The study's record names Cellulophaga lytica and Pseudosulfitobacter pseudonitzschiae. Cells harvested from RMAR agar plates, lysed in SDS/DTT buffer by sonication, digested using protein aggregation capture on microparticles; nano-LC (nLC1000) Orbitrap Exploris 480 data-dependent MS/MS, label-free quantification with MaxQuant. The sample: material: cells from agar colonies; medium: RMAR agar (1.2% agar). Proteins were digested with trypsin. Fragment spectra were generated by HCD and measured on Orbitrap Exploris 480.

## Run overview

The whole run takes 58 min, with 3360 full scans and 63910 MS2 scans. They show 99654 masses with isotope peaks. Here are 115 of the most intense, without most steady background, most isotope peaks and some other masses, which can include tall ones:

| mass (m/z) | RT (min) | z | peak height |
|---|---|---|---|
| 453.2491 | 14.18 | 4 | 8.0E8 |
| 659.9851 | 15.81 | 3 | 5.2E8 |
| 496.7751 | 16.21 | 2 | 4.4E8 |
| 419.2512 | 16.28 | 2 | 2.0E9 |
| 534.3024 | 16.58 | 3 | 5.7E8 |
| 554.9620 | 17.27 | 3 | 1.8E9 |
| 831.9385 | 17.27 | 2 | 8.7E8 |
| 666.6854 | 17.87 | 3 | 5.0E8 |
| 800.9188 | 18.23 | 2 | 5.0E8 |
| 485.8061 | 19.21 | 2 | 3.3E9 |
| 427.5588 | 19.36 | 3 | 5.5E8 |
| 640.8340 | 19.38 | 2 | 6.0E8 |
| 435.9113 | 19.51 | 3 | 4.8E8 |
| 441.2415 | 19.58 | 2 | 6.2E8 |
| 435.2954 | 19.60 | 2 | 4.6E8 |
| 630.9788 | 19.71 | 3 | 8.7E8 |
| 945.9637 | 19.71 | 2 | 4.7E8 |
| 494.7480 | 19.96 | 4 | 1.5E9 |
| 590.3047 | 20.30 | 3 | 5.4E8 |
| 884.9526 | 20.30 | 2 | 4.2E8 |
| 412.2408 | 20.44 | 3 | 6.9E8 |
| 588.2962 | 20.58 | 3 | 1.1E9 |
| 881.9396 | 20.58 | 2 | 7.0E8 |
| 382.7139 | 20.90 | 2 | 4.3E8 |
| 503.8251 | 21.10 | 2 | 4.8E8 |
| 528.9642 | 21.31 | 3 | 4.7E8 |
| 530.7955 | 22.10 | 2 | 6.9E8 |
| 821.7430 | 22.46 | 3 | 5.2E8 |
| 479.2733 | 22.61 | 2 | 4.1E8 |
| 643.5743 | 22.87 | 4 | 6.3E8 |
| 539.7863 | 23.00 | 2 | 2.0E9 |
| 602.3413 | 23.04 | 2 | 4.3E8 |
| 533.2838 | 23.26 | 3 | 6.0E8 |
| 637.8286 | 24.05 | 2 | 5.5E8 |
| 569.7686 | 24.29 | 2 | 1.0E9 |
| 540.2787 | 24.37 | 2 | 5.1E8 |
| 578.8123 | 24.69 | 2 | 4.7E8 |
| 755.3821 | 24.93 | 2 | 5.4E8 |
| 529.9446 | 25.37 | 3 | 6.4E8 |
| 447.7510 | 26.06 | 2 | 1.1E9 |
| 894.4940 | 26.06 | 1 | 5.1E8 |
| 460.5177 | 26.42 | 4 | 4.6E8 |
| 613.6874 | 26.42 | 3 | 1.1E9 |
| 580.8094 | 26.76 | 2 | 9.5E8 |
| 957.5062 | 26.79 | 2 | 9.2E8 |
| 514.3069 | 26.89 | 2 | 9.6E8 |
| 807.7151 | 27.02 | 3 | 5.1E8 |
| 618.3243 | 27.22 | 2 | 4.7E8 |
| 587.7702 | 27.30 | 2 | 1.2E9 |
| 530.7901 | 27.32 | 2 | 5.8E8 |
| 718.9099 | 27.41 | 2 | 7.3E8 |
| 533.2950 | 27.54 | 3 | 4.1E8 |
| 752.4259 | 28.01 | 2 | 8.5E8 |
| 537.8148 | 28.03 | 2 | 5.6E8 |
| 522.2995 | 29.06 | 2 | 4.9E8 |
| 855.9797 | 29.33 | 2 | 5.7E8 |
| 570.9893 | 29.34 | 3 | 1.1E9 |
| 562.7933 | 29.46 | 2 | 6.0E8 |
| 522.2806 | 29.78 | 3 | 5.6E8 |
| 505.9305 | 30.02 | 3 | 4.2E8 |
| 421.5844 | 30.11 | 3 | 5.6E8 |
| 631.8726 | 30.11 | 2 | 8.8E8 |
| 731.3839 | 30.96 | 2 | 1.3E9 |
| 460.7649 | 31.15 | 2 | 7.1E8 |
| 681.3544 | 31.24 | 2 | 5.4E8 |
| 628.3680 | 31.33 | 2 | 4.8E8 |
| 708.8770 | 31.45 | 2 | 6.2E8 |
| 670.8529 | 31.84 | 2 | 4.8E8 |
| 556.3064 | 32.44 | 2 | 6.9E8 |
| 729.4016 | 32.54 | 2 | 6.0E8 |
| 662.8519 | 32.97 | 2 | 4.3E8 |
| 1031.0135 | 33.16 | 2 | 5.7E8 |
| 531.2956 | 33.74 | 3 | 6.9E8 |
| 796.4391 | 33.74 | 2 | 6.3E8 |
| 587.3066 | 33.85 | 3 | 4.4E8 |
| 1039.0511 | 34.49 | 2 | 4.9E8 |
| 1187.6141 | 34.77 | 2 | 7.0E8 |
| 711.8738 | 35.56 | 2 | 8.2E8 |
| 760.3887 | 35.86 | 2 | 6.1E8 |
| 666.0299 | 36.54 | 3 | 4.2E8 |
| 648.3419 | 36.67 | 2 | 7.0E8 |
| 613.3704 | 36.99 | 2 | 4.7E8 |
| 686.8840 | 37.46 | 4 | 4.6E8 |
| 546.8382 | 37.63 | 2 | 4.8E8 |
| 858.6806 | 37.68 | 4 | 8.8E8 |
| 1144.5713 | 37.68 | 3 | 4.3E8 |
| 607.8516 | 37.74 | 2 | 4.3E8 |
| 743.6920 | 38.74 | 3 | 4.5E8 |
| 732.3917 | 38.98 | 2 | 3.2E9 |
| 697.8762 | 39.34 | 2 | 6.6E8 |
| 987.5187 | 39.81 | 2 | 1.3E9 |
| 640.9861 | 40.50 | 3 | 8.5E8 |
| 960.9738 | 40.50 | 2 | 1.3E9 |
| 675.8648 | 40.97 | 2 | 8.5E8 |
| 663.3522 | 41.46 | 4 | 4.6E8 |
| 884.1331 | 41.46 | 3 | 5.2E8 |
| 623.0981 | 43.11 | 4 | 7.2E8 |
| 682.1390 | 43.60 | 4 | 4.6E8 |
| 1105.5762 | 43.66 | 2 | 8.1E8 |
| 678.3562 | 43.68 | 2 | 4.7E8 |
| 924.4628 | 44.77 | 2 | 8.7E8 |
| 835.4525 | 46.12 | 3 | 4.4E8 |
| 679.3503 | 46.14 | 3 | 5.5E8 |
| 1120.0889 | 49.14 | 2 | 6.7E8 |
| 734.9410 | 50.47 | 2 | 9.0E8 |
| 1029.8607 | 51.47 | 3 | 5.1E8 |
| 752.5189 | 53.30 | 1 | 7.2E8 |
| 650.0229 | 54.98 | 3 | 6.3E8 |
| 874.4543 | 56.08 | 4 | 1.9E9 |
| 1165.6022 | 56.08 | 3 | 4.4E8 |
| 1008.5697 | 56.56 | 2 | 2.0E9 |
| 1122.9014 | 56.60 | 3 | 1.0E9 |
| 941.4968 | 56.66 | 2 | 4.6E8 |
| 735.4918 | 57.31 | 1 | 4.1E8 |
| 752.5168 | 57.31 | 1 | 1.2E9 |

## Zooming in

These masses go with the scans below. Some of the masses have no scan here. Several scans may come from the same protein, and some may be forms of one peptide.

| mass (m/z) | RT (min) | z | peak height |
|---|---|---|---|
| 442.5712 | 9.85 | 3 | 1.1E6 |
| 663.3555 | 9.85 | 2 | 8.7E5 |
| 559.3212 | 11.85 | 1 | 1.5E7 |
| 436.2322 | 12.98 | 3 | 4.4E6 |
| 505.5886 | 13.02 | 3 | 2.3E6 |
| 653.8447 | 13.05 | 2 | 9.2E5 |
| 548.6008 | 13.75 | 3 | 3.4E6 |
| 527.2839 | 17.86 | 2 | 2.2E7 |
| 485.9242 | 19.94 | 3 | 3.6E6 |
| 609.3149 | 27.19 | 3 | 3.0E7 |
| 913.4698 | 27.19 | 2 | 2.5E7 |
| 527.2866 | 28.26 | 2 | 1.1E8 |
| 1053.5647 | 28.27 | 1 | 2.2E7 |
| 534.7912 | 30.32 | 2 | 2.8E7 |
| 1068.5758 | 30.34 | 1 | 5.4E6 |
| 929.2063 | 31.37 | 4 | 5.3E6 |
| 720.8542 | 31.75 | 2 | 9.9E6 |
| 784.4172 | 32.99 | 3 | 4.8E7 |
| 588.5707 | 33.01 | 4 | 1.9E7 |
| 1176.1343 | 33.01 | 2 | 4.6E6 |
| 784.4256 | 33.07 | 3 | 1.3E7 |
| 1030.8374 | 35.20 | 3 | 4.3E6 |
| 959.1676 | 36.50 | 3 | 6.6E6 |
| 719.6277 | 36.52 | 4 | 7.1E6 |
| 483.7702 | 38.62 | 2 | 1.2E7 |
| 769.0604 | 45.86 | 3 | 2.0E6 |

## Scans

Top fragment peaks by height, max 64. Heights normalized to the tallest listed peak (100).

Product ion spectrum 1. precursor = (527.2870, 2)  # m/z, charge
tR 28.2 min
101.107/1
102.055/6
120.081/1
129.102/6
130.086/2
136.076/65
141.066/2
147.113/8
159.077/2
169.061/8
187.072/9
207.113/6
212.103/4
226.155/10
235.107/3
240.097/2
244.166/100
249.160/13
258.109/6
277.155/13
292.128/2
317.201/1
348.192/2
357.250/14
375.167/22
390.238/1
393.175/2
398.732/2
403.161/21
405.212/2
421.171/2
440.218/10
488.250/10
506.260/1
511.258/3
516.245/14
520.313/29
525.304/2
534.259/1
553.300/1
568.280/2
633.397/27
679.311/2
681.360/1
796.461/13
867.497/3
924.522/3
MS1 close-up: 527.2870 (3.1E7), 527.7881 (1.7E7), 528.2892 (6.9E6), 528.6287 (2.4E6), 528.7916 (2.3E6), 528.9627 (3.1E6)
Interpretation: EGAYIYIPK
Conf.: 99%
Peak assignments: y1 at 147.113; y2 at 244.166; y3 at 357.250; y4 at 520.313; y5 at 633.397; y5++ at 317.201; y6 at 796.461; y6++ at 398.732; y7 at 867.497; y8 at 924.522; b2 at 187.072; b3 at 258.109; b4 at 421.171; b5 at 534.259; y1-H2O at 129.102; y1-NH3 at 130.086; y2-H2O at 226.155; b2-H2O at 169.061; b3-H2O at 240.097; b4-H2O at 403.161; b5-H2O at 516.245; b6-H2O at 679.311; a1 at 102.055; a2 at 159.077; a4 at 393.175; a5 at 506.260; int AY-CO at 207.113; int AY at 235.107; int YI-CO at 249.160; int YI at 277.155; int GAY at 292.128; int AYI at 348.192; int IYI at 390.238; int GAYI at 405.212; int YIY at 440.218; int AYIY at 511.258; int YIYI at 553.300; imm. K at 101.107; imm. Y at 136.076

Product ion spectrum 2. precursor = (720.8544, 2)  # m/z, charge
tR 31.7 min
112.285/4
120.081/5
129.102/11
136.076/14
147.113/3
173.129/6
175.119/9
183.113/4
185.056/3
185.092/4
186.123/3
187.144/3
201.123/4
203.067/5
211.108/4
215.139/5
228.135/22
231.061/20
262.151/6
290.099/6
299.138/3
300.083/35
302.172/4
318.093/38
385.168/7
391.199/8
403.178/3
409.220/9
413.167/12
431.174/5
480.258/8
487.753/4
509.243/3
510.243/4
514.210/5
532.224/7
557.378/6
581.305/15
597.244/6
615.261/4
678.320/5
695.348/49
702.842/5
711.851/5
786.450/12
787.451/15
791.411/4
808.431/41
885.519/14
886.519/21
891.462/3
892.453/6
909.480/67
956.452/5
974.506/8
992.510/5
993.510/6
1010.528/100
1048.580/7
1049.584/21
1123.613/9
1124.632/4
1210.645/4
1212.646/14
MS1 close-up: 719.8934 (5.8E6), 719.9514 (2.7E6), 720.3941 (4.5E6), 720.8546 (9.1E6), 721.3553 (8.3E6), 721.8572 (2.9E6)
Interpretation: DDSLTTLNTAFSR
Conf.: 99%
Peak assignments: y1 at 175.119; y2 at 262.151; y3 at 409.220; y4 at 480.258; y5 at 581.305; y6 at 695.348; y7 at 808.431; y8 at 909.480; y9 at 1010.528; y10 at 1123.613; y11 at 1210.645; b2 at 231.061; b3 at 318.093; b4 at 431.174; b5 at 532.224; y6-NH3 at 678.320; y7-NH3 at 791.411; y8-H2O at 891.462; y8-NH3 at 892.453; y9-H2O at 992.510; y9-NH3 at 993.510; b3-H2O at 300.083; b4-H2O at 413.167; b5-H2O at 514.210; b6-H2O at 615.261; a2 at 203.067; a3 at 290.099; parent-H2O++ at 711.851; int SL-CO at 173.129; int SL-H2O at 183.113; int LT-CO at 187.144; int SL at 201.123; int LT at 215.139; int SLT at 302.172; imm. F at 120.081
Probable co-eluting peptide: LNYYVNDALVVR [z=2] - b2 at 228.135; b3 at 391.199; y5 at 557.378; y7 at 786.450; y8 at 885.519; y9 at 1048.580

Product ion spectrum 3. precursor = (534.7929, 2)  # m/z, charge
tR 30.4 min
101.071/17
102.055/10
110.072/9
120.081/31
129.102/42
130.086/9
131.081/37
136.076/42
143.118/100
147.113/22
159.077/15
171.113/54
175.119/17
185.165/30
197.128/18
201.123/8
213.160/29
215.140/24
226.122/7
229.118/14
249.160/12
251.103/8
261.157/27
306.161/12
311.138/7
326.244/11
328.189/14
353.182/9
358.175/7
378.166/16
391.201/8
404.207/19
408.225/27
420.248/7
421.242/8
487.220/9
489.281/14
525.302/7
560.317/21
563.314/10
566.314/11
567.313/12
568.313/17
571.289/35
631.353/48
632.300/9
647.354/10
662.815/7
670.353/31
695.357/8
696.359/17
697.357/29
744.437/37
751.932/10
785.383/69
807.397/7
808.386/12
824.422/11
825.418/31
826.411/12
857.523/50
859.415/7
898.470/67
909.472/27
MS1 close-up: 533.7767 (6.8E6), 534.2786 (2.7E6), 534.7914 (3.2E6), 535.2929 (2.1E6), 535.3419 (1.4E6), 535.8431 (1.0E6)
Interpretation: AVIDVYFNK
Conf.: 99%
Peak assignments: y1 at 147.113; y2 at 261.157; y3 at 408.225; y4 at 571.289; y5 at 670.353; y6 at 785.383; y7 at 898.470; b2 at 171.113; y1-H2O at 129.102; y1-NH3 at 130.086; y3-NH3 at 391.201; a2 at 143.118; int VID at 328.189; int DVY at 378.166; imm. F at 120.081; imm. Y at 136.076
Probable co-eluting peptide: IVILAAGIGSR [z=2] - y1 at 175.119; b2 at 213.160; b3 at 326.244; y5 at 489.281; y6 at 560.317; y7 at 631.353; y8 at 744.437; y9 at 857.523

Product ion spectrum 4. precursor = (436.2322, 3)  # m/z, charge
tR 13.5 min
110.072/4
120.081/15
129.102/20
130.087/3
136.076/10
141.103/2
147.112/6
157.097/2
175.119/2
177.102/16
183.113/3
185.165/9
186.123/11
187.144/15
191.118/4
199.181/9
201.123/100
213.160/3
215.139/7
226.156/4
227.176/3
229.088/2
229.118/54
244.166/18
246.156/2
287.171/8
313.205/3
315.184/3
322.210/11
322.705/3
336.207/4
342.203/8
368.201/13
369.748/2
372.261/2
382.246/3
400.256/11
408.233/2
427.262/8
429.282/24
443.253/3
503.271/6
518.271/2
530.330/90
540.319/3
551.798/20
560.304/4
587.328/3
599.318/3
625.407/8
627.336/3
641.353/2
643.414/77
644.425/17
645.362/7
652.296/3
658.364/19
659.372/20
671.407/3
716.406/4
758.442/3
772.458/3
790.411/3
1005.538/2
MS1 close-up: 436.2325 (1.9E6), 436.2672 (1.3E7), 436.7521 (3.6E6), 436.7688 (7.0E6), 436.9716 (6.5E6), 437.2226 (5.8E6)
Interpretation: GFPSKKEEAWK
Conf.: 90%
Peak assignments: y1 at 147.112; y6 at 790.411; y8 at 1005.538; y8++ at 503.271; y9++ at 551.798; y9+++ at 368.201; b6 at 645.362; y1-H2O at 129.102; y1-NH3 at 130.087; a2 at 177.102; imm. F at 120.081
Probable co-eluting peptide: DLLTGKPK [z=2] - b2 at 229.118; y2 at 244.166; b3 at 342.203; y3 at 372.261; y4 at 429.282; b4 at 443.253; y5 at 530.330; y6 at 643.414

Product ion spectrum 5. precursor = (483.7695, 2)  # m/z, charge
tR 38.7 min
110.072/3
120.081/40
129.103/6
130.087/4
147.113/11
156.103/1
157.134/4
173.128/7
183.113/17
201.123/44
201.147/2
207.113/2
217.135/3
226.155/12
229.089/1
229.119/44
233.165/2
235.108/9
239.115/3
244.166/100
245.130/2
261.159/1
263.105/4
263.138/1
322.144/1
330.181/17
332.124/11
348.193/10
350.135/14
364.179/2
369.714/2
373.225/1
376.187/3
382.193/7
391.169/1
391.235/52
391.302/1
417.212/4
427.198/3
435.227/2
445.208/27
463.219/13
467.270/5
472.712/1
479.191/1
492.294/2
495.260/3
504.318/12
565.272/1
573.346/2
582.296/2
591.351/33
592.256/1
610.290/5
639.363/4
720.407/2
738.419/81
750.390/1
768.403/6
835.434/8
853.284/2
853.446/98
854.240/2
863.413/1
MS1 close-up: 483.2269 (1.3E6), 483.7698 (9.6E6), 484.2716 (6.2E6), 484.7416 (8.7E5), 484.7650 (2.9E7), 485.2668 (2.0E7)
Interpretation: IDFSIFPK
Conf.: 99%
Peak assignments: y1 at 147.113; y2 at 244.166; y3 at 391.235; y4 at 504.318; y5 at 591.351; y6 at 738.419; y6++ at 369.714; y7 at 853.446; b2 at 229.119; b3 at 376.187; b4 at 463.219; y1-H2O at 129.103; y1-NH3 at 130.087; y2-H2O at 226.155; y3-H2O at 373.225; y5-H2O at 573.346; y6-H2O at 720.407; y7-H2O at 835.434; b4-H2O at 445.208; a2 at 201.123; a3 at 348.193; a4 at 435.227; int FS-CO at 207.113; int FP-CO at 217.135; int IF-CO at 233.165; int FS at 235.108; int FP at 245.130; int IF at 261.159; int DF at 263.105; int DFS-H2O at 332.124; int DFS at 350.135; int FSIF at 495.260; imm. F at 120.081

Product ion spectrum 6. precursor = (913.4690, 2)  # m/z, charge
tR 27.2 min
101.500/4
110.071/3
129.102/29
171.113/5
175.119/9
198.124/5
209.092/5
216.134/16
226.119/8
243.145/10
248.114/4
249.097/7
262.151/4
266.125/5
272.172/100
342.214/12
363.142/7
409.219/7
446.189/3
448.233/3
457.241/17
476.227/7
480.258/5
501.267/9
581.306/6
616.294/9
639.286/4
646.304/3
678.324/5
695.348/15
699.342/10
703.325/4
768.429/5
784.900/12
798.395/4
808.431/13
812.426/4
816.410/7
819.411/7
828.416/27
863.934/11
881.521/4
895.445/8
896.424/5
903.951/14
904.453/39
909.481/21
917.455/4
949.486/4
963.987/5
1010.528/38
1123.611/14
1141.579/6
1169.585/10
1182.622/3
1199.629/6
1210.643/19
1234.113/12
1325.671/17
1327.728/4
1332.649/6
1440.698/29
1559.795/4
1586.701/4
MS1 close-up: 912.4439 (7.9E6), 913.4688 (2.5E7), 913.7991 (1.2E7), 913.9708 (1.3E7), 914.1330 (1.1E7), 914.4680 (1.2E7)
Compared with scan 2, the neutral mass is about 385.23 Da heavier. Shared peaks include that scan's y4, y5, y6, y7, y8, y9, y10 and y11. Moved by the same mass: that scan's b2 to 616.294 (b6 here), b3 to 703.325 (b7 here), b4 to 816.410 (b8 here), b5 to 917.455 (b9 here).
Interpretation: VASKDDSLTTLNTAFSR
Conf.: 99%
Peak assignments: y1 at 175.119; y2 at 262.151; y3 at 409.219; y4 at 480.258; y5 at 581.306; y6 at 695.348; y7 at 808.431; y8 at 909.481; y9 at 1010.528; y10 at 1123.611; y11 at 1210.643; y12 at 1325.671; y13 at 1440.698; y14++ at 784.900; y15++ at 828.416; y16++ at 863.934; b2 at 171.113; b5 at 501.267; b6 at 616.294; b7 at 703.325; b8 at 816.410; b9 at 917.455; y6-NH3 at 678.324; y15-H2O++ at 819.411; b8-H2O at 798.395; int SK-H2O at 198.124; int SK at 216.134; int SKDD at 446.189
Probable co-eluting peptide: NKVDPTIISVDSAGTAGYHIGSAPDPR [z=3] - b2 at 243.145; y2 at 272.172; b3 at 342.214; b4 at 457.241; y7 at 699.342; b7 at 768.429; y8 at 812.426; y9 at 949.486

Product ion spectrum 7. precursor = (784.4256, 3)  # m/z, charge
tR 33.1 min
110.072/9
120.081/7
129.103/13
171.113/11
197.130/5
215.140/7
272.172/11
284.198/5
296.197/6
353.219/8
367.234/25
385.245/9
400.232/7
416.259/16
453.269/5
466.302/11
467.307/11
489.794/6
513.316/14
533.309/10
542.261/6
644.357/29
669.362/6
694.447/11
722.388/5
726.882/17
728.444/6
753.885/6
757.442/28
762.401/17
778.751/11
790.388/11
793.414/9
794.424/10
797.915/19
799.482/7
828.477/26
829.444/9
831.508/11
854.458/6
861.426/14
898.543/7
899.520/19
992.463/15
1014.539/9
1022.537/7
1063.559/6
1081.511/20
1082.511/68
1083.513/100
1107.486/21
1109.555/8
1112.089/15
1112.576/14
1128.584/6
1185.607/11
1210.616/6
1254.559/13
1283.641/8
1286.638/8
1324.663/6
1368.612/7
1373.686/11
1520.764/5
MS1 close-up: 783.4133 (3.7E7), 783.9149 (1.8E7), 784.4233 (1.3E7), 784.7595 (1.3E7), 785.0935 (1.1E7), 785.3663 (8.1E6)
Interpretation: KPIEIIHFSTGNDAALMLQPR
Conf.: 99%
Peak assignments: y2 at 272.172; y3 at 400.232; y4 at 513.316; y5 at 644.357; y6 at 757.442; y7 at 828.477; y8 at 899.520; y9 at 1014.539; y10 at 1128.584; y11 at 1185.607; y12 at 1286.638; y13 at 1373.686; y14 at 1520.764; y19++ at 1063.559; y20++ at 1112.089; b6 at 694.447; b7 at 831.508; b7++ at 416.259; b8++ at 489.794; b9++ at 533.309; b12++ at 669.362; b13++ at 726.882; b14++ at 762.401; b15++ at 797.915; b16++ at 854.458; b14-NH3++ at 753.885; parent-NH3+++ at 778.751; int PIEI at 453.269; imm. H at 110.072; imm. F at 120.081
Probable co-eluting peptide: VTNFDMANEWVSR [z=2] - y6 at 790.388; y7 at 861.426; y8 at 992.463; y9 at 1107.486; y10 at 1254.559

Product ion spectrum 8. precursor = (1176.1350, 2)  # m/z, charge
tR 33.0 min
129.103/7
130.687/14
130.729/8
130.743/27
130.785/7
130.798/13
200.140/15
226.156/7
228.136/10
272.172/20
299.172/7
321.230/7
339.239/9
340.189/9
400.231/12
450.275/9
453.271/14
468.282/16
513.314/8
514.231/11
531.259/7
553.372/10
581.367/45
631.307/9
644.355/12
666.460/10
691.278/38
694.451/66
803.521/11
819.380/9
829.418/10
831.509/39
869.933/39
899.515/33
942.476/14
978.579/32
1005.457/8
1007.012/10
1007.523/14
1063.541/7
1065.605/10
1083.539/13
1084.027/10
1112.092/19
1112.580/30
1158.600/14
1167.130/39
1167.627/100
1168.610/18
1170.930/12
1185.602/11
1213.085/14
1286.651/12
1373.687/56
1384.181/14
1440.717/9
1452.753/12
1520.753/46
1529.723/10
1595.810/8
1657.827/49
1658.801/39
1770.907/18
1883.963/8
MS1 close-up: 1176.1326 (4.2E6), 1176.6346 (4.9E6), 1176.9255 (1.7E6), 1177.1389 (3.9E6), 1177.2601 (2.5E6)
Same neutral mass as scan 7, at another charge and at about the same time. The peaks in common include scan 7's y4, y5, y8, y11, y12, y13, y14 and y20++.
Interpretation: KPIEIIHFSTGNDAALMLQPR
Conf.: 99%
Peak assignments: y2 at 272.172; y3 at 400.231; y4 at 513.314; y5 at 644.355; y8 at 899.515; y11 at 1185.602; y12 at 1286.651; y13 at 1373.687; y14 at 1520.753; y15 at 1657.827; y15++ at 829.418; y16 at 1770.907; y17 at 1883.963; y18++ at 1007.012; y20++ at 1112.092; b2 at 226.156; b3 at 339.239; b4 at 468.282; b5 at 581.367; b6 at 694.451; b7 at 831.509; b8 at 978.579; b9 at 1065.605; b13 at 1452.753; b3-H2O at 321.230; b4-H2O at 450.275; a5 at 553.372; a6 at 666.460; parent-H2O++ at 1167.130; parent-NH3++ at 1167.627; int PIE at 340.189; int PIEI at 453.271

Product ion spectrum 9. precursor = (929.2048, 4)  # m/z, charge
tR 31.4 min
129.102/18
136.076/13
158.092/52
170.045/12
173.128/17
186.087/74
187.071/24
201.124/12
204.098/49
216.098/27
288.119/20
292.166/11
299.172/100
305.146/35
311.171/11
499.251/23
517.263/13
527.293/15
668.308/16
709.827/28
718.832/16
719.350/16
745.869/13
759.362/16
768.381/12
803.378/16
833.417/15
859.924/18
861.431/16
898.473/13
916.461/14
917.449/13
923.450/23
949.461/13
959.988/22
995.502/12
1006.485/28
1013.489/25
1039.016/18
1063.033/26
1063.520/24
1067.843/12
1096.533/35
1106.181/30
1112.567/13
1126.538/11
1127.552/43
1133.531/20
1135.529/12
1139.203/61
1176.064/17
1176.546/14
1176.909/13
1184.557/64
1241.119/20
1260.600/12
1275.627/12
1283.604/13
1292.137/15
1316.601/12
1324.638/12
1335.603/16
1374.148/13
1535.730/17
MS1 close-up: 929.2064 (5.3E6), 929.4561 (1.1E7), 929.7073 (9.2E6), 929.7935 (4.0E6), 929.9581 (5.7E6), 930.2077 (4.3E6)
Interpretation: NAIVDYYKVQNDVDSASLIDNTYVDQKDGSHVK
Conf.: 99%
Peak assignments: y5 at 527.293; y8 at 898.473; y9 at 1013.489; y10 at 1112.567; y11 at 1275.627; y13++ at 745.869; y14++ at 803.378; y15++ at 859.924; y16++ at 916.461; y17++ at 959.988; y18++ at 995.502; y19++ at 1039.016; y20++ at 1096.533; y23++ at 1260.600; y24++ at 1324.638; y25++ at 1374.148; y28+++ at 1067.843; y29+++ at 1106.181; y30+++ at 1139.203; y31+++ at 1176.909; b2 at 186.087; b3 at 299.172; y1-H2O at 129.102; b8-H2O at 949.461; a2 at 158.092; int SL-CO at 173.128; int SL at 201.124; int NT at 216.098; int YK at 292.166; imm. Y at 136.076

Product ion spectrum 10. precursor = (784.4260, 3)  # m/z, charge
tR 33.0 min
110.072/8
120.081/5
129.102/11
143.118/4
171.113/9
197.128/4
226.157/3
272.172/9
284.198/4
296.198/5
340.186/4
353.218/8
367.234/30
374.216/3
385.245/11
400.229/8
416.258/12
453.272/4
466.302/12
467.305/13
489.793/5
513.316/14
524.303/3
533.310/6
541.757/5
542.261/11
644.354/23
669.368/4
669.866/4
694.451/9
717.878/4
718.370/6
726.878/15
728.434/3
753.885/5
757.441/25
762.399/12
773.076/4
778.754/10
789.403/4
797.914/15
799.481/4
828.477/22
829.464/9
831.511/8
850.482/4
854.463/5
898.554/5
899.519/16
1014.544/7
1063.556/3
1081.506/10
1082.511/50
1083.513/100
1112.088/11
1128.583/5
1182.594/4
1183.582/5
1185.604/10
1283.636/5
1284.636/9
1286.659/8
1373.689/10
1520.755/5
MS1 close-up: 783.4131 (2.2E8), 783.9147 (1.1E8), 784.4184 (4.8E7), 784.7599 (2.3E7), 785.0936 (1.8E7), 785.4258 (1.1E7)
The same neutral mass as scan 8, in a different charge state and at about the same time. Recurring here: that scan's y4, y5, y8, y11, y12, y13, y14 and y20++.
Interpretation: KPIEIIHFSTGNDAALMLQPR
Conf.: 99%
Peak assignments: y2 at 272.172; y3 at 400.229; y4 at 513.316; y5 at 644.354; y6 at 757.441; y7 at 828.477; y8 at 899.519; y9 at 1014.544; y10 at 1128.583; y11 at 1185.604; y12 at 1286.659; y13 at 1373.689; y14 at 1520.755; y19++ at 1063.556; y20++ at 1112.088; b2 at 226.157; b6 at 694.451; b7 at 831.511; b7++ at 416.258; b8++ at 489.793; b9++ at 533.310; b12++ at 669.368; b13++ at 726.878; b14++ at 762.399; b15++ at 797.914; b16++ at 854.463; b9-H2O++ at 524.303; b13-H2O++ at 717.878; b13-NH3++ at 718.370; b14-NH3++ at 753.885; b15-NH3++ at 789.403; parent-NH3+++ at 778.754; int PIE at 340.186; int PIEI at 453.272; imm. H at 110.072; imm. F at 120.081; b12++ M+1 at 669.866

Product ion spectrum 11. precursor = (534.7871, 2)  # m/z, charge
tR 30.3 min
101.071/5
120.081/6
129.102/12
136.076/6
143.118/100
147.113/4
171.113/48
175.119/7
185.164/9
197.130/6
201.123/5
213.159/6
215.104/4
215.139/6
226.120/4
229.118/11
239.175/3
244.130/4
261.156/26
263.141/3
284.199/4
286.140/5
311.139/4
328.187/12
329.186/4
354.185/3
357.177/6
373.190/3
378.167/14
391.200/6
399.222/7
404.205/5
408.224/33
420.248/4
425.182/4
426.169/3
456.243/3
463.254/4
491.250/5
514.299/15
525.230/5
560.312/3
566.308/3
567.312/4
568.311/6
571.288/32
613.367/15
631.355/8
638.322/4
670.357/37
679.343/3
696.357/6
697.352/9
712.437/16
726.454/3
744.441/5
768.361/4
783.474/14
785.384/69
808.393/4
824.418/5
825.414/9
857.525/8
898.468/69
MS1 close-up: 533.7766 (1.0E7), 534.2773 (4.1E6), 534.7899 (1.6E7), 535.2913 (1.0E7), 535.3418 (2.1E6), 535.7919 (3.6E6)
Same precursor as scan 3 and at about the same time. The peaks in common include scan 3's b2, y1, y2, y3, y4, y5, y6 and y7.
Interpretation: AVIDVYFNK
Conf.: 90%
Peak assignments: y1 at 147.113; y2 at 261.156; y3 at 408.224; y4 at 571.288; y5 at 670.357; y6 at 785.384; y7 at 898.468; b2 at 171.113; b3 at 284.199; b4 at 399.222; y1-H2O at 129.102; y2-NH3 at 244.130; y3-NH3 at 391.200; y6-NH3 at 768.361; a2 at 143.118; int ID-CO at 201.123; int DV at 215.104; int ID at 229.118; int VY at 263.141; int YF at 311.139; int VID at 328.187; int DVY at 378.167; int YFN at 425.182; int IDVY at 491.250; imm. F at 120.081; imm. Y at 136.076
Probable co-eluting peptide: IVILAAGIGSR [z=2] - y1 at 175.119; b2 at 213.159; y6 at 560.312; y7 at 631.355; y8 at 744.441; y9 at 857.525

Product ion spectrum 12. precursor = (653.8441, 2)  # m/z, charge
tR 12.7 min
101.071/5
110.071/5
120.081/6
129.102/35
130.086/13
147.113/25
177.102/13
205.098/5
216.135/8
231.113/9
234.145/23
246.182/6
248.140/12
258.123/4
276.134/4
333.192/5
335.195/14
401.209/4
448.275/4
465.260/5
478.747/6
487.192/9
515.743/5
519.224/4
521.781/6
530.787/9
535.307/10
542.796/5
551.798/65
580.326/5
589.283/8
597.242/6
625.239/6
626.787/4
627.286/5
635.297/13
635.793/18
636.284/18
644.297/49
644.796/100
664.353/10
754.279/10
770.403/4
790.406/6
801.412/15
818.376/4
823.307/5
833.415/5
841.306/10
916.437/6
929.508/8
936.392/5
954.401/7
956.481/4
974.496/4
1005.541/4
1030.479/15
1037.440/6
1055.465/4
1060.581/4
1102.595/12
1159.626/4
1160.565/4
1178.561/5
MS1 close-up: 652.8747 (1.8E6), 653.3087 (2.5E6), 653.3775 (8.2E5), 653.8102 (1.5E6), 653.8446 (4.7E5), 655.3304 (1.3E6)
The same neutral mass as scan 4, at another charge. Shared peaks include scan 4's y1, y6, y8 and y9++.
Interpretation: GFPSKKEEAWK
Conf.: 98%
Peak assignments: y1 at 147.113; y2 at 333.192; y6 at 790.406; y8 at 1005.541; y9 at 1102.595; y9++ at 551.798; b2 at 205.098; b9 at 974.496; b10 at 1160.565; y1-H2O at 129.102; y1-NH3 at 130.086; y5-H2O at 644.297; y9-H2O++ at 542.796; b9-H2O at 956.481; b9-H2O++ at 478.747; a2 at 177.102; imm. F at 120.081
Probable co-eluting peptide: QFNDHESLTSK [z=2] - y2 at 234.145; b2 at 276.134; y3 at 335.195; y4 at 448.275; y5 at 535.307; y6 at 664.353; y7 at 801.412; y8 at 916.437; y9 at 1030.479

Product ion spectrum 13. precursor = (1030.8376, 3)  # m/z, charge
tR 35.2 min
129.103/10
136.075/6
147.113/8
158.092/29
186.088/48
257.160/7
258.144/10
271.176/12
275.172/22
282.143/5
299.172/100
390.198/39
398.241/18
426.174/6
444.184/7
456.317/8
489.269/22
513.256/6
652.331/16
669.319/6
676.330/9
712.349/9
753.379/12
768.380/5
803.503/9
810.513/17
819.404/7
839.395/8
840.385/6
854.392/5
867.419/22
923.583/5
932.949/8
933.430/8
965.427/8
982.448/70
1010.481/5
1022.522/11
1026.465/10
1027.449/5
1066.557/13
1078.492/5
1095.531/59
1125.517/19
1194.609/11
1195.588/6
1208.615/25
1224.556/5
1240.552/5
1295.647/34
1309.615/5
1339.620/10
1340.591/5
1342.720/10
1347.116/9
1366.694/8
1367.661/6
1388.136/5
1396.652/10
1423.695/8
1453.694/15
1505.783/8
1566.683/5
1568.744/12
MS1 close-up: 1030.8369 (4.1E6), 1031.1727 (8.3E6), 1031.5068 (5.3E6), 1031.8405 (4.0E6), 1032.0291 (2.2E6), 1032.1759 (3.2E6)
Relative to scan 9, this peptide measures about 623.30 Da lighter. The peaks in common include that scan's b2 and b3. Moved by the same mass: scan 9's y8 to 275.172 (y2 here), y9 to 390.198 (y3 here), y10 to 489.269 (y4 here), y11 to 652.331 (y5 here).
Interpretation: NAIVDYYKVQNDVDSASLIDNTYVDQK
Conf.: 99%
Peak assignments: y1 at 147.113; y2 at 275.172; y3 at 390.198; y4 at 489.269; y5 at 652.331; y6 at 753.379; y7 at 867.419; y8 at 982.448; y9 at 1095.531; y10 at 1208.615; y11 at 1295.647; y12 at 1366.694; y14 at 1568.744; b2 at 186.088; b3 at 299.172; b4 at 398.241; b6 at 676.330; b7 at 839.395; b9 at 1066.557; b10 at 1194.609; b12 at 1423.695; b12++ at 712.349; y1-H2O at 129.103; y2-H2O at 257.160; y2-NH3 at 258.144; y8-NH3 at 965.427; b3-NH3 at 282.143; b15-NH3++ at 854.392; b17-NH3++ at 933.430; a2 at 158.092; a3 at 271.176; imm. Y at 136.075

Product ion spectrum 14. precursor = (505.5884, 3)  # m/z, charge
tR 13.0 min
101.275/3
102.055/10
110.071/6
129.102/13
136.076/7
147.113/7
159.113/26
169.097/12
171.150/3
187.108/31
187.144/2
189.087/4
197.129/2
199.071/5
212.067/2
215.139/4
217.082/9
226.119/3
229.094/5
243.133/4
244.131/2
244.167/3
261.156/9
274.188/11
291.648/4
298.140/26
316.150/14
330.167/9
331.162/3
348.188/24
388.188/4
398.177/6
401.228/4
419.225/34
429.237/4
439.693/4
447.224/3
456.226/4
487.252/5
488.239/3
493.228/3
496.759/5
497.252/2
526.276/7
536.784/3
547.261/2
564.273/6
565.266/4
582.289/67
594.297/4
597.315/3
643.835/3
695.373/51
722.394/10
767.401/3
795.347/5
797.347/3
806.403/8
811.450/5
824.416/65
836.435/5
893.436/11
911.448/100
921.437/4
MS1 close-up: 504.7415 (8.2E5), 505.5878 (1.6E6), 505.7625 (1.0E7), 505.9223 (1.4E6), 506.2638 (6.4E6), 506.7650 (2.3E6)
Interpretation: NNVDVHNPVHDVR
Conf.: 90%
Peak assignments: y2 at 274.188; y4 at 526.276; y6 at 722.394; y7 at 836.435; y8++ at 487.252; y9++ at 536.784; y10++ at 594.297; y11++ at 643.835; b2 at 229.094; b2-NH3 at 212.067; imm. H at 110.071

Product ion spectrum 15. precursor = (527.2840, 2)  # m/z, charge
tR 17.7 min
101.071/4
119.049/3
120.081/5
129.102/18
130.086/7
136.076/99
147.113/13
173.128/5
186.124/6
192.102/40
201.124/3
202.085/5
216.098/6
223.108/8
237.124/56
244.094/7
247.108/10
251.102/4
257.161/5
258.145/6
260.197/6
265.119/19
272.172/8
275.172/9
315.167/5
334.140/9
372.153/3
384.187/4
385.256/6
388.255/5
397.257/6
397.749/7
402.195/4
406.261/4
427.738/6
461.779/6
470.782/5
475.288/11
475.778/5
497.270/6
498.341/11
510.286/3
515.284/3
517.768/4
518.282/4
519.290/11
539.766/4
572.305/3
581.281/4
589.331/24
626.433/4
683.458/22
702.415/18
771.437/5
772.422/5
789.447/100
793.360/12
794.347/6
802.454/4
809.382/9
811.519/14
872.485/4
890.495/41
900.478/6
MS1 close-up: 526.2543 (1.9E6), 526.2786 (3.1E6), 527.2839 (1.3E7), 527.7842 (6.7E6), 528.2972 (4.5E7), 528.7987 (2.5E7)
Interpretation: YTSLNSLQK
Conf.: 99%
Peak assignments: y1 at 147.113; y2 at 275.172; y3 at 388.255; y4 at 475.288; y5 at 589.331; y6 at 702.415; y7 at 789.447; y8 at 890.495; b2 at 265.119; y1-H2O at 129.102; y1-NH3 at 130.086; y2-H2O at 257.161; y2-NH3 at 258.145; y5-NH3 at 572.305; y7-H2O at 771.437; y7-NH3 at 772.422; y8-H2O at 872.485; b2-H2O at 247.108; b3-H2O at 334.140; a2 at 237.124; parent-H2O++ at 518.282; int SL-CO at 173.128; int SL at 201.124; int SLN at 315.167; int SLNS at 402.195; imm. Q at 101.071; imm. Y at 136.076

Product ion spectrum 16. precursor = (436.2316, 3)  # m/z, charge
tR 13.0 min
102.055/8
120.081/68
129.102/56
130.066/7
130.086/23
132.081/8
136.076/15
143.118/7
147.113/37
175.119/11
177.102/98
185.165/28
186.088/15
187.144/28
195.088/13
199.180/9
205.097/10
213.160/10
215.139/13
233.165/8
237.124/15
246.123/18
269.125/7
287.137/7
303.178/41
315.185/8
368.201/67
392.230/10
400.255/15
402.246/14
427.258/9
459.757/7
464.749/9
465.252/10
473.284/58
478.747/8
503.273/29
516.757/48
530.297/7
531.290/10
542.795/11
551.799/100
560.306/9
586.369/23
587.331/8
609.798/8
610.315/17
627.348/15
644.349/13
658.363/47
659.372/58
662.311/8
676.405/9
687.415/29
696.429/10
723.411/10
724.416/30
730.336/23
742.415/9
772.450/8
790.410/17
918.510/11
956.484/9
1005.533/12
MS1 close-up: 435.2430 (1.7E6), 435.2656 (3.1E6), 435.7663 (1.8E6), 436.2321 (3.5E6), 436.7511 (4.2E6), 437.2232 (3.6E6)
The same neutral mass as scan 12, at another charge and at about the same time. Recurring here: that scan's b2, y1, y6, y8 and y9++.
Interpretation: GFPSKKEEAWK
Conf.: 99%
Peak assignments: y1 at 147.113; y5 at 662.311; y6 at 790.410; y7 at 918.510; y7++ at 459.757; y8 at 1005.533; y8++ at 503.273; y9++ at 551.799; y9+++ at 368.201; b2 at 205.097; y1-H2O at 129.102; y1-NH3 at 130.086; y9-H2O++ at 542.795; b9-H2O at 956.484; b9-H2O++ at 478.747; a2 at 177.102; imm. E at 102.055; imm. F at 120.081
Probable co-eluting peptide: ANTLAQVR [z=2] - y1 at 175.119; b2 at 186.088; b3 at 287.137; y3 at 402.246; y4 at 473.284; y5 at 586.369; y6 at 687.415

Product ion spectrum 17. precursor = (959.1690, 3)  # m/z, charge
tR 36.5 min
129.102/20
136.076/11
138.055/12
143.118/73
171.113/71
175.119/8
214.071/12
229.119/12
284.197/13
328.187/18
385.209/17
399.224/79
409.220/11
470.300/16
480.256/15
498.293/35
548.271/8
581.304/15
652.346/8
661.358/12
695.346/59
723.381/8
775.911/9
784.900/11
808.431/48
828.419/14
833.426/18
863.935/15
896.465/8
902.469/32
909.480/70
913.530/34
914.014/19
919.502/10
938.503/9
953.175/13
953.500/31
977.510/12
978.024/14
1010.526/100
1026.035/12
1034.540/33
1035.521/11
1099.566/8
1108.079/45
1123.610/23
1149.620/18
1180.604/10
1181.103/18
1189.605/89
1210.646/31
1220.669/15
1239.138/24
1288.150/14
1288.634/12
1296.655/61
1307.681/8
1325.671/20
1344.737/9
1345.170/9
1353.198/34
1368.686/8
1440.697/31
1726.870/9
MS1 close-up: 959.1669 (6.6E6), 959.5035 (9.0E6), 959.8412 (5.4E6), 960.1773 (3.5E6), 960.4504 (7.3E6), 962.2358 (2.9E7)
Against scan 6, this peptide measures about 1049.56 Da heavier. The peaks in common include that scan's y9, y10, y11, y12, y13, y14++, y15++ and y16++. Shifted by that mass: scan 6's b2 to 1220.669 (b11 here).
Interpretation: AVIDVYFNKVASKDDSLTTLNTAFSR
Conf.: 99%
Peak assignments: y1 at 175.119; y3 at 409.220; y4 at 480.256; y5 at 581.304; y6 at 695.346; y8 at 909.480; y9 at 1010.526; y10 at 1123.610; y11 at 1210.646; y12 at 1325.671; y13 at 1440.697; y14++ at 784.900; y15++ at 828.419; y16 at 1726.870; y16++ at 863.935; y18++ at 977.510; y20++ at 1108.079; y21++ at 1189.605; y22++ at 1239.138; y23++ at 1296.655; y24++ at 1353.198; y24+++ at 902.469; b2 at 171.113; b3 at 284.197; b4 at 399.224; b5 at 498.293; b6 at 661.358; b7 at 808.431; b10 at 1149.620; b11 at 1220.669; b14++ at 775.911; b15++ at 833.426; b19++ at 1034.540; y20-NH3++ at 1099.566; y21-H2O++ at 1180.604; y21-NH3++ at 1181.103; y23-NH3++ at 1288.150; a2 at 143.118; a5 at 470.300; parent-NH3+++ at 953.500; int ID at 229.119; int VID at 328.187; imm. Y at 136.076

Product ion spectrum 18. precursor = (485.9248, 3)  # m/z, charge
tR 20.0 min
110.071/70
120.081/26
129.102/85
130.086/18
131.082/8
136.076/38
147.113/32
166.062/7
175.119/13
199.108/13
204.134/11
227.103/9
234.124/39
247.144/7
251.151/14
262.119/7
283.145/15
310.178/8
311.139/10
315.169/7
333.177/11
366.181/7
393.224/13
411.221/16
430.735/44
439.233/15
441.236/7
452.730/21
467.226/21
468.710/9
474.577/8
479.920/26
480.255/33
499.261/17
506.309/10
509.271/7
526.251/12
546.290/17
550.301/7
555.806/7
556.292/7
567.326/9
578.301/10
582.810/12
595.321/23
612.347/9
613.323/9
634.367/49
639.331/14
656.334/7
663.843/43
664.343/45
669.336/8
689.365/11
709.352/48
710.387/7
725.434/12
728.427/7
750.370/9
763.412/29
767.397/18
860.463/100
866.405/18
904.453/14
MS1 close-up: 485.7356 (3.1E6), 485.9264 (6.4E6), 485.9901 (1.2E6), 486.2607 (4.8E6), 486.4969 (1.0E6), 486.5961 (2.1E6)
Interpretation: KYFIHQIDTYK
Conf.: 90%
Peak assignments: y1 at 147.113; y2 at 310.178; y3 at 411.221; y4 at 526.251; y5 at 639.331; y6 at 767.397; y7 at 904.453; y7++ at 452.730; y8++ at 509.271; y9++ at 582.810; y10++ at 664.343; b3 at 439.233; b5 at 689.365; y1-H2O at 129.102; y1-NH3 at 130.086; y6-NH3 at 750.370; parent-H2O+++ at 479.920; parent-NH3+++ at 480.255; imm. H at 110.071; imm. F at 120.081; imm. Y at 136.076
Probable co-eluting peptide: KTDLHPEGAIFAR [z=3] - y1 at 175.119; y3 at 393.224; y4 at 506.309; b5 at 595.321; y6 at 634.367; y7 at 763.412; y8 at 860.463

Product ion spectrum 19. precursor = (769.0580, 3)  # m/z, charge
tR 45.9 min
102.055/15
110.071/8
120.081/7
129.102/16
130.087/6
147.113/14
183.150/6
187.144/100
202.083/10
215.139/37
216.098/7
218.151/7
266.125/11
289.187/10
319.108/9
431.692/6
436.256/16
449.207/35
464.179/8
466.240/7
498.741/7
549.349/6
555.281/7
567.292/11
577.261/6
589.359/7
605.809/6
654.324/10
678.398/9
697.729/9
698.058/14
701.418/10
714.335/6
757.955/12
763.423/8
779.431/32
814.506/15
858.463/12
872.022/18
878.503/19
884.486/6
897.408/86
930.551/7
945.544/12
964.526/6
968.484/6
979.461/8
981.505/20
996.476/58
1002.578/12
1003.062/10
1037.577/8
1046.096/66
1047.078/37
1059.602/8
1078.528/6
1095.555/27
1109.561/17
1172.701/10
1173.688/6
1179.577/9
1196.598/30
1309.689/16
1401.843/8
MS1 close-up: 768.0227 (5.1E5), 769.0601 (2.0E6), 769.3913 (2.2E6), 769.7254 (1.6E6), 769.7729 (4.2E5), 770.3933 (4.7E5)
Interpretation: HQSLTSNEVLTNCVTEIFAAK
Conf.: 90%
Peak assignments: y1 at 147.113; y2 at 218.151; y3 at 289.187; y4 at 436.256; y7 at 779.431; y8 at 878.503; y9 at 981.505; y10 at 1095.555; y11 at 1196.598; y12 at 1309.689; b2 at 266.125; b4 at 466.240; b5 at 567.292; b6 at 654.324; b8 at 897.408; b8++ at 449.207; b9 at 996.476; b9++ at 498.741; b10 at 1109.561; b10++ at 555.281; b11++ at 605.809; b13++ at 714.335; y1-H2O at 129.102; y1-NH3 at 130.087; y10-NH3 at 1078.528; y11-NH3 at 1179.577; y18-NH3++ at 968.484; b9-NH3 at 979.461; int LT-CO at 187.144; int SN at 202.083; int LT at 215.139; int QS at 216.098; int TNC at 319.108; imm. E at 102.055; imm. H at 110.071; imm. F at 120.081

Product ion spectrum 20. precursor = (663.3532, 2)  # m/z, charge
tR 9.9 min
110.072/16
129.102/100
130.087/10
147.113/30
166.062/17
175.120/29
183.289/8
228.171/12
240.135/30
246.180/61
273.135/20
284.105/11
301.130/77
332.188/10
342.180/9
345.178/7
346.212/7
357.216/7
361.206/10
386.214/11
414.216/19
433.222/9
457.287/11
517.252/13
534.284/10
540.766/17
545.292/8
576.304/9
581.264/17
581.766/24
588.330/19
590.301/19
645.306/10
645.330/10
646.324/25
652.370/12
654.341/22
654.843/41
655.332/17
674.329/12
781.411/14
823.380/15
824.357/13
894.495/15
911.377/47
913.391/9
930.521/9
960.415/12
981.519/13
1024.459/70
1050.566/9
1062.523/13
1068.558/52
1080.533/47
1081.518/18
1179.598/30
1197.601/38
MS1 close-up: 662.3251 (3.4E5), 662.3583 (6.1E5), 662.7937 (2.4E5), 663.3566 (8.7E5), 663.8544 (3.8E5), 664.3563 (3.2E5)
Interpretation: KESSLEYKDVK
Conf.: 99%
Peak assignments: y1 at 147.113; y2 at 246.180; y3 at 361.206; y5 at 652.370; y6 at 781.411; y7 at 894.495; y8 at 981.519; y9 at 1068.558; y10 at 1197.601; b3 at 345.178; b5 at 545.292; b6 at 674.329; b9 at 1080.533; b9++ at 540.766; b10 at 1179.598; b10++ at 590.301; y1-H2O at 129.102; y1-NH3 at 130.087; y2-H2O at 228.171; y9-H2O at 1050.566; b2-H2O at 240.135; b9-H2O at 1062.523; parent-H2O++ at 654.341; parent-NH3++ at 654.843

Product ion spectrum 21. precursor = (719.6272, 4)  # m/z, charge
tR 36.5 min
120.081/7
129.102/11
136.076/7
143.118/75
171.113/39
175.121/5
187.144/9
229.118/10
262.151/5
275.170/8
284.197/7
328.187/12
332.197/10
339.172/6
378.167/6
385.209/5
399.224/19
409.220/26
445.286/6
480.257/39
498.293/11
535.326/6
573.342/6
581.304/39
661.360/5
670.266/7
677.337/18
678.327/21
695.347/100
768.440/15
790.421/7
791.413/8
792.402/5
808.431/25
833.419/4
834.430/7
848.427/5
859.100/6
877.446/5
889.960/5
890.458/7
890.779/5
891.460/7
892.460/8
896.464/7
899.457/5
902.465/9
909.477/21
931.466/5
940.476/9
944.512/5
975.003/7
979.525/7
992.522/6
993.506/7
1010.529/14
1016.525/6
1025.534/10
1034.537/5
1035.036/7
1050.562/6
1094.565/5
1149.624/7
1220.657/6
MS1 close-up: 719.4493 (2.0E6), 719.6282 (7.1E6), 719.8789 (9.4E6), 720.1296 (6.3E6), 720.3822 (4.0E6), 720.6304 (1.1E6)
Same neutral mass as scan 17, in a different charge state and at about the same time. The peaks in common include scan 17's y1, y3, y4, y5, y6, y8, y9 and y24+++.
Interpretation: AVIDVYFNKVASKDDSLTTLNTAFSR
Conf.: 99%
Peak assignments: y1 at 175.121; y2 at 262.151; y3 at 409.220; y4 at 480.257; y5 at 581.304; y6 at 695.347; y8 at 909.477; y9 at 1010.529; y24+++ at 902.465; b2 at 171.113; b3 at 284.197; b4 at 399.224; b5 at 498.293; b6 at 661.360; b7 at 808.431; b9 at 1050.562; b10 at 1149.624; b11 at 1220.657; b19++ at 1034.537; y6-H2O at 677.337; y6-NH3 at 678.327; y6-H2O++ at 339.172; y7-NH3 at 791.413; y8-H2O at 891.460; y8-NH3 at 892.460; y9-H2O at 992.522; y9-NH3 at 993.506; b7-H2O at 790.421; b18-H2O++ at 975.003; b19-H2O++ at 1025.534; a2 at 143.118; int ID at 229.118; int VID at 328.187; int DVY at 378.167; imm. F at 120.081; imm. Y at 136.076; b19++ M+1 at 1035.036

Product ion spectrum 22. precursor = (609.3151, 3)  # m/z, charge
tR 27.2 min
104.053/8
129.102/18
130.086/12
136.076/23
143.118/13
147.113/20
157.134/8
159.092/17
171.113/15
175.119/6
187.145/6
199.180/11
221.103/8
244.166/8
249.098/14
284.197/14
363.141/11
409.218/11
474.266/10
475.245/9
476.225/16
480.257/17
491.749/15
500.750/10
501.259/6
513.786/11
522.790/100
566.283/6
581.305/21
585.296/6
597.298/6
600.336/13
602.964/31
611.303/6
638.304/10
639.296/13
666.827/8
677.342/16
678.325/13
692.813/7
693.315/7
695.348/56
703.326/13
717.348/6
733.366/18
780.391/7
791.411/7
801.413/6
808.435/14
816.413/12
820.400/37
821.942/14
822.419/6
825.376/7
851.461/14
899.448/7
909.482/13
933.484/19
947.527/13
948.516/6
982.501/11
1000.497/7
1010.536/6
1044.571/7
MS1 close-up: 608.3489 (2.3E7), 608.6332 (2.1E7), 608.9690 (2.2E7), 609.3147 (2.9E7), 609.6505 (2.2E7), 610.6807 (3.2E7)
The same neutral mass as scan 6, at another charge and at about the same time. The peaks in common include scan 6's y1, y3, y4, y5, y6, y7, y8 and y9.
Interpretation: VASKDDSLTTLNTAFSR
Conf.: 99%
Peak assignments: y1 at 175.119; y3 at 409.218; y4 at 480.257; y5 at 581.305; y6 at 695.348; y7 at 808.435; y8 at 909.482; y9 at 1010.536; b2 at 171.113; b7 at 703.326; b8 at 816.413; y6-H2O at 677.342; y6-NH3 at 678.325; y7-NH3 at 791.411; b9-H2O at 899.448; b10-H2O at 1000.497; b10-H2O++ at 500.750; a2 at 143.118
Probable co-eluting peptide: AVILSGSPMSVR [z=2] - b3 at 284.197; y7 at 733.366; y8 at 820.400; y9 at 933.484

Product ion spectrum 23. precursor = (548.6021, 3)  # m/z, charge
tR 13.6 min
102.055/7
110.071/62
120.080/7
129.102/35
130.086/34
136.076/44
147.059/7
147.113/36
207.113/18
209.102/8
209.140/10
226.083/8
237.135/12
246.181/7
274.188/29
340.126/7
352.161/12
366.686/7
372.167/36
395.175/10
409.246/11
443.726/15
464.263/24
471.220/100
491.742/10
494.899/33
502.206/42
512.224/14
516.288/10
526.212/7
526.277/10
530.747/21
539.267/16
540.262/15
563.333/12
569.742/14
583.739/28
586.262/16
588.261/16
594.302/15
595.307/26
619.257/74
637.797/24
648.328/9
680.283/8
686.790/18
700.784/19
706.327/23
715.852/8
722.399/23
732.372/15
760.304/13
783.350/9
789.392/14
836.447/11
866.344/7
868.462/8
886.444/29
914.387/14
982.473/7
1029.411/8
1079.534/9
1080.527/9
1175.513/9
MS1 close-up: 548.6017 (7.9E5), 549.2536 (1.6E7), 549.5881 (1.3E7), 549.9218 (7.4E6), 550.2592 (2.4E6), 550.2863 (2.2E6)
Against scan 14, the neutral mass is about 129.04 Da heavier. Recurring here: scan 14's y2, y4, y6, y7 and y10++.
Interpretation: ENNVDVHNPVHDVR
Conf.: 75%
Peak assignments: y2 at 274.188; y4 at 526.277; y6 at 722.399; y7 at 836.447; y10++ at 594.302; b2-H2O at 226.083; b3-H2O at 340.126; a1 at 102.055; imm. H at 110.071

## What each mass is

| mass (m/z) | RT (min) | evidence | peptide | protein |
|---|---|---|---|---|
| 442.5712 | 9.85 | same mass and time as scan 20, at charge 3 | KESSLEYKDVK | FeS assembly protein SufD (F0R9K7) |
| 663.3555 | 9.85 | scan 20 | KESSLEYKDVK | FeS assembly protein SufD (F0R9K7) |
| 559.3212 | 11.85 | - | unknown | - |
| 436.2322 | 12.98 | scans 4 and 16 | GFPSKKEEAWK | FeS assembly protein SufD (F0R9K7) |
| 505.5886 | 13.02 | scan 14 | NNVDVHNPVHDVR | FeS assembly protein SufD (F0R9K7) |
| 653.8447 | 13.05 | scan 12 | GFPSKKEEAWK | FeS assembly protein SufD (F0R9K7) |
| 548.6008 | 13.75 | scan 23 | ENNVDVHNPVHDVR (uncertain) | FeS assembly protein SufD (F0R9K7), if the peptide is right |
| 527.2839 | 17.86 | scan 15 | YTSLNSLQK | FeS assembly protein SufD (F0R9K7) |
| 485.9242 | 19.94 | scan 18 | KYFIHQIDTYK | FeS assembly protein SufD (F0R9K7) |
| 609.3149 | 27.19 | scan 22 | VASKDDSLTTLNTAFSR | FeS assembly protein SufD (F0R9K7) |
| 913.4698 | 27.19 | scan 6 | VASKDDSLTTLNTAFSR | FeS assembly protein SufD (F0R9K7) |
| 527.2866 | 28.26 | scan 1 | EGAYIYIPK | FeS assembly protein SufD (F0R9K7) |
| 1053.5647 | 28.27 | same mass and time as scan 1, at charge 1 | EGAYIYIPK | FeS assembly protein SufD (F0R9K7) |
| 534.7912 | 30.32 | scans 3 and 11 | AVIDVYFNK | FeS assembly protein SufD (F0R9K7) |
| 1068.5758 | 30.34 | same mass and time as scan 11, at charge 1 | AVIDVYFNK | FeS assembly protein SufD (F0R9K7) |
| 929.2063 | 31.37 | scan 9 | NAIVDYYKVQNDVDSASLIDNTYVDQKDGSHVK | FeS assembly protein SufD (F0R9K7) |
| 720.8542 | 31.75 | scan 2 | DDSLTTLNTAFSR | FeS assembly protein SufD (F0R9K7) |
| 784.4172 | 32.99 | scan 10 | KPIEIIHFSTGNDAALMLQPR | FeS assembly protein SufD (F0R9K7) |
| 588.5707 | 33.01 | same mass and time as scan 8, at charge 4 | KPIEIIHFSTGNDAALMLQPR | FeS assembly protein SufD (F0R9K7) |
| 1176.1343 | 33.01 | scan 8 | KPIEIIHFSTGNDAALMLQPR | FeS assembly protein SufD (F0R9K7) |
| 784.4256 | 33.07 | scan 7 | KPIEIIHFSTGNDAALMLQPR | FeS assembly protein SufD (F0R9K7) |
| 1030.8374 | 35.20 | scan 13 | NAIVDYYKVQNDVDSASLIDNTYVDQK | FeS assembly protein SufD (F0R9K7) |
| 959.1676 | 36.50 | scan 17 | AVIDVYFNKVASKDDSLTTLNTAFSR | FeS assembly protein SufD (F0R9K7) |
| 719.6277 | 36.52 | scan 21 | AVIDVYFNKVASKDDSLTTLNTAFSR | FeS assembly protein SufD (F0R9K7) |
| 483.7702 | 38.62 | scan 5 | IDFSIFPK | FeS assembly protein SufD (F0R9K7) |
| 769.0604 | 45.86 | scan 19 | HQSLTSNEVLTNCVTEIFAAK | FeS assembly protein SufD (F0R9K7) |

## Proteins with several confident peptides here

- Scans 1, 2, 3, 4, 5, 6, 7, 8, 9, 10, 11, 12, 13, 14, 15, 16, 17, 18, 19, 20, 21 and 22: 15 peptides of FeS assembly protein SufD (Celly_1515, F0R9K7). These scans cover residues 33-45, 56-105, 141-175, 181-201 and 218-271 of its 455 residues. Scan 23 may belong here too.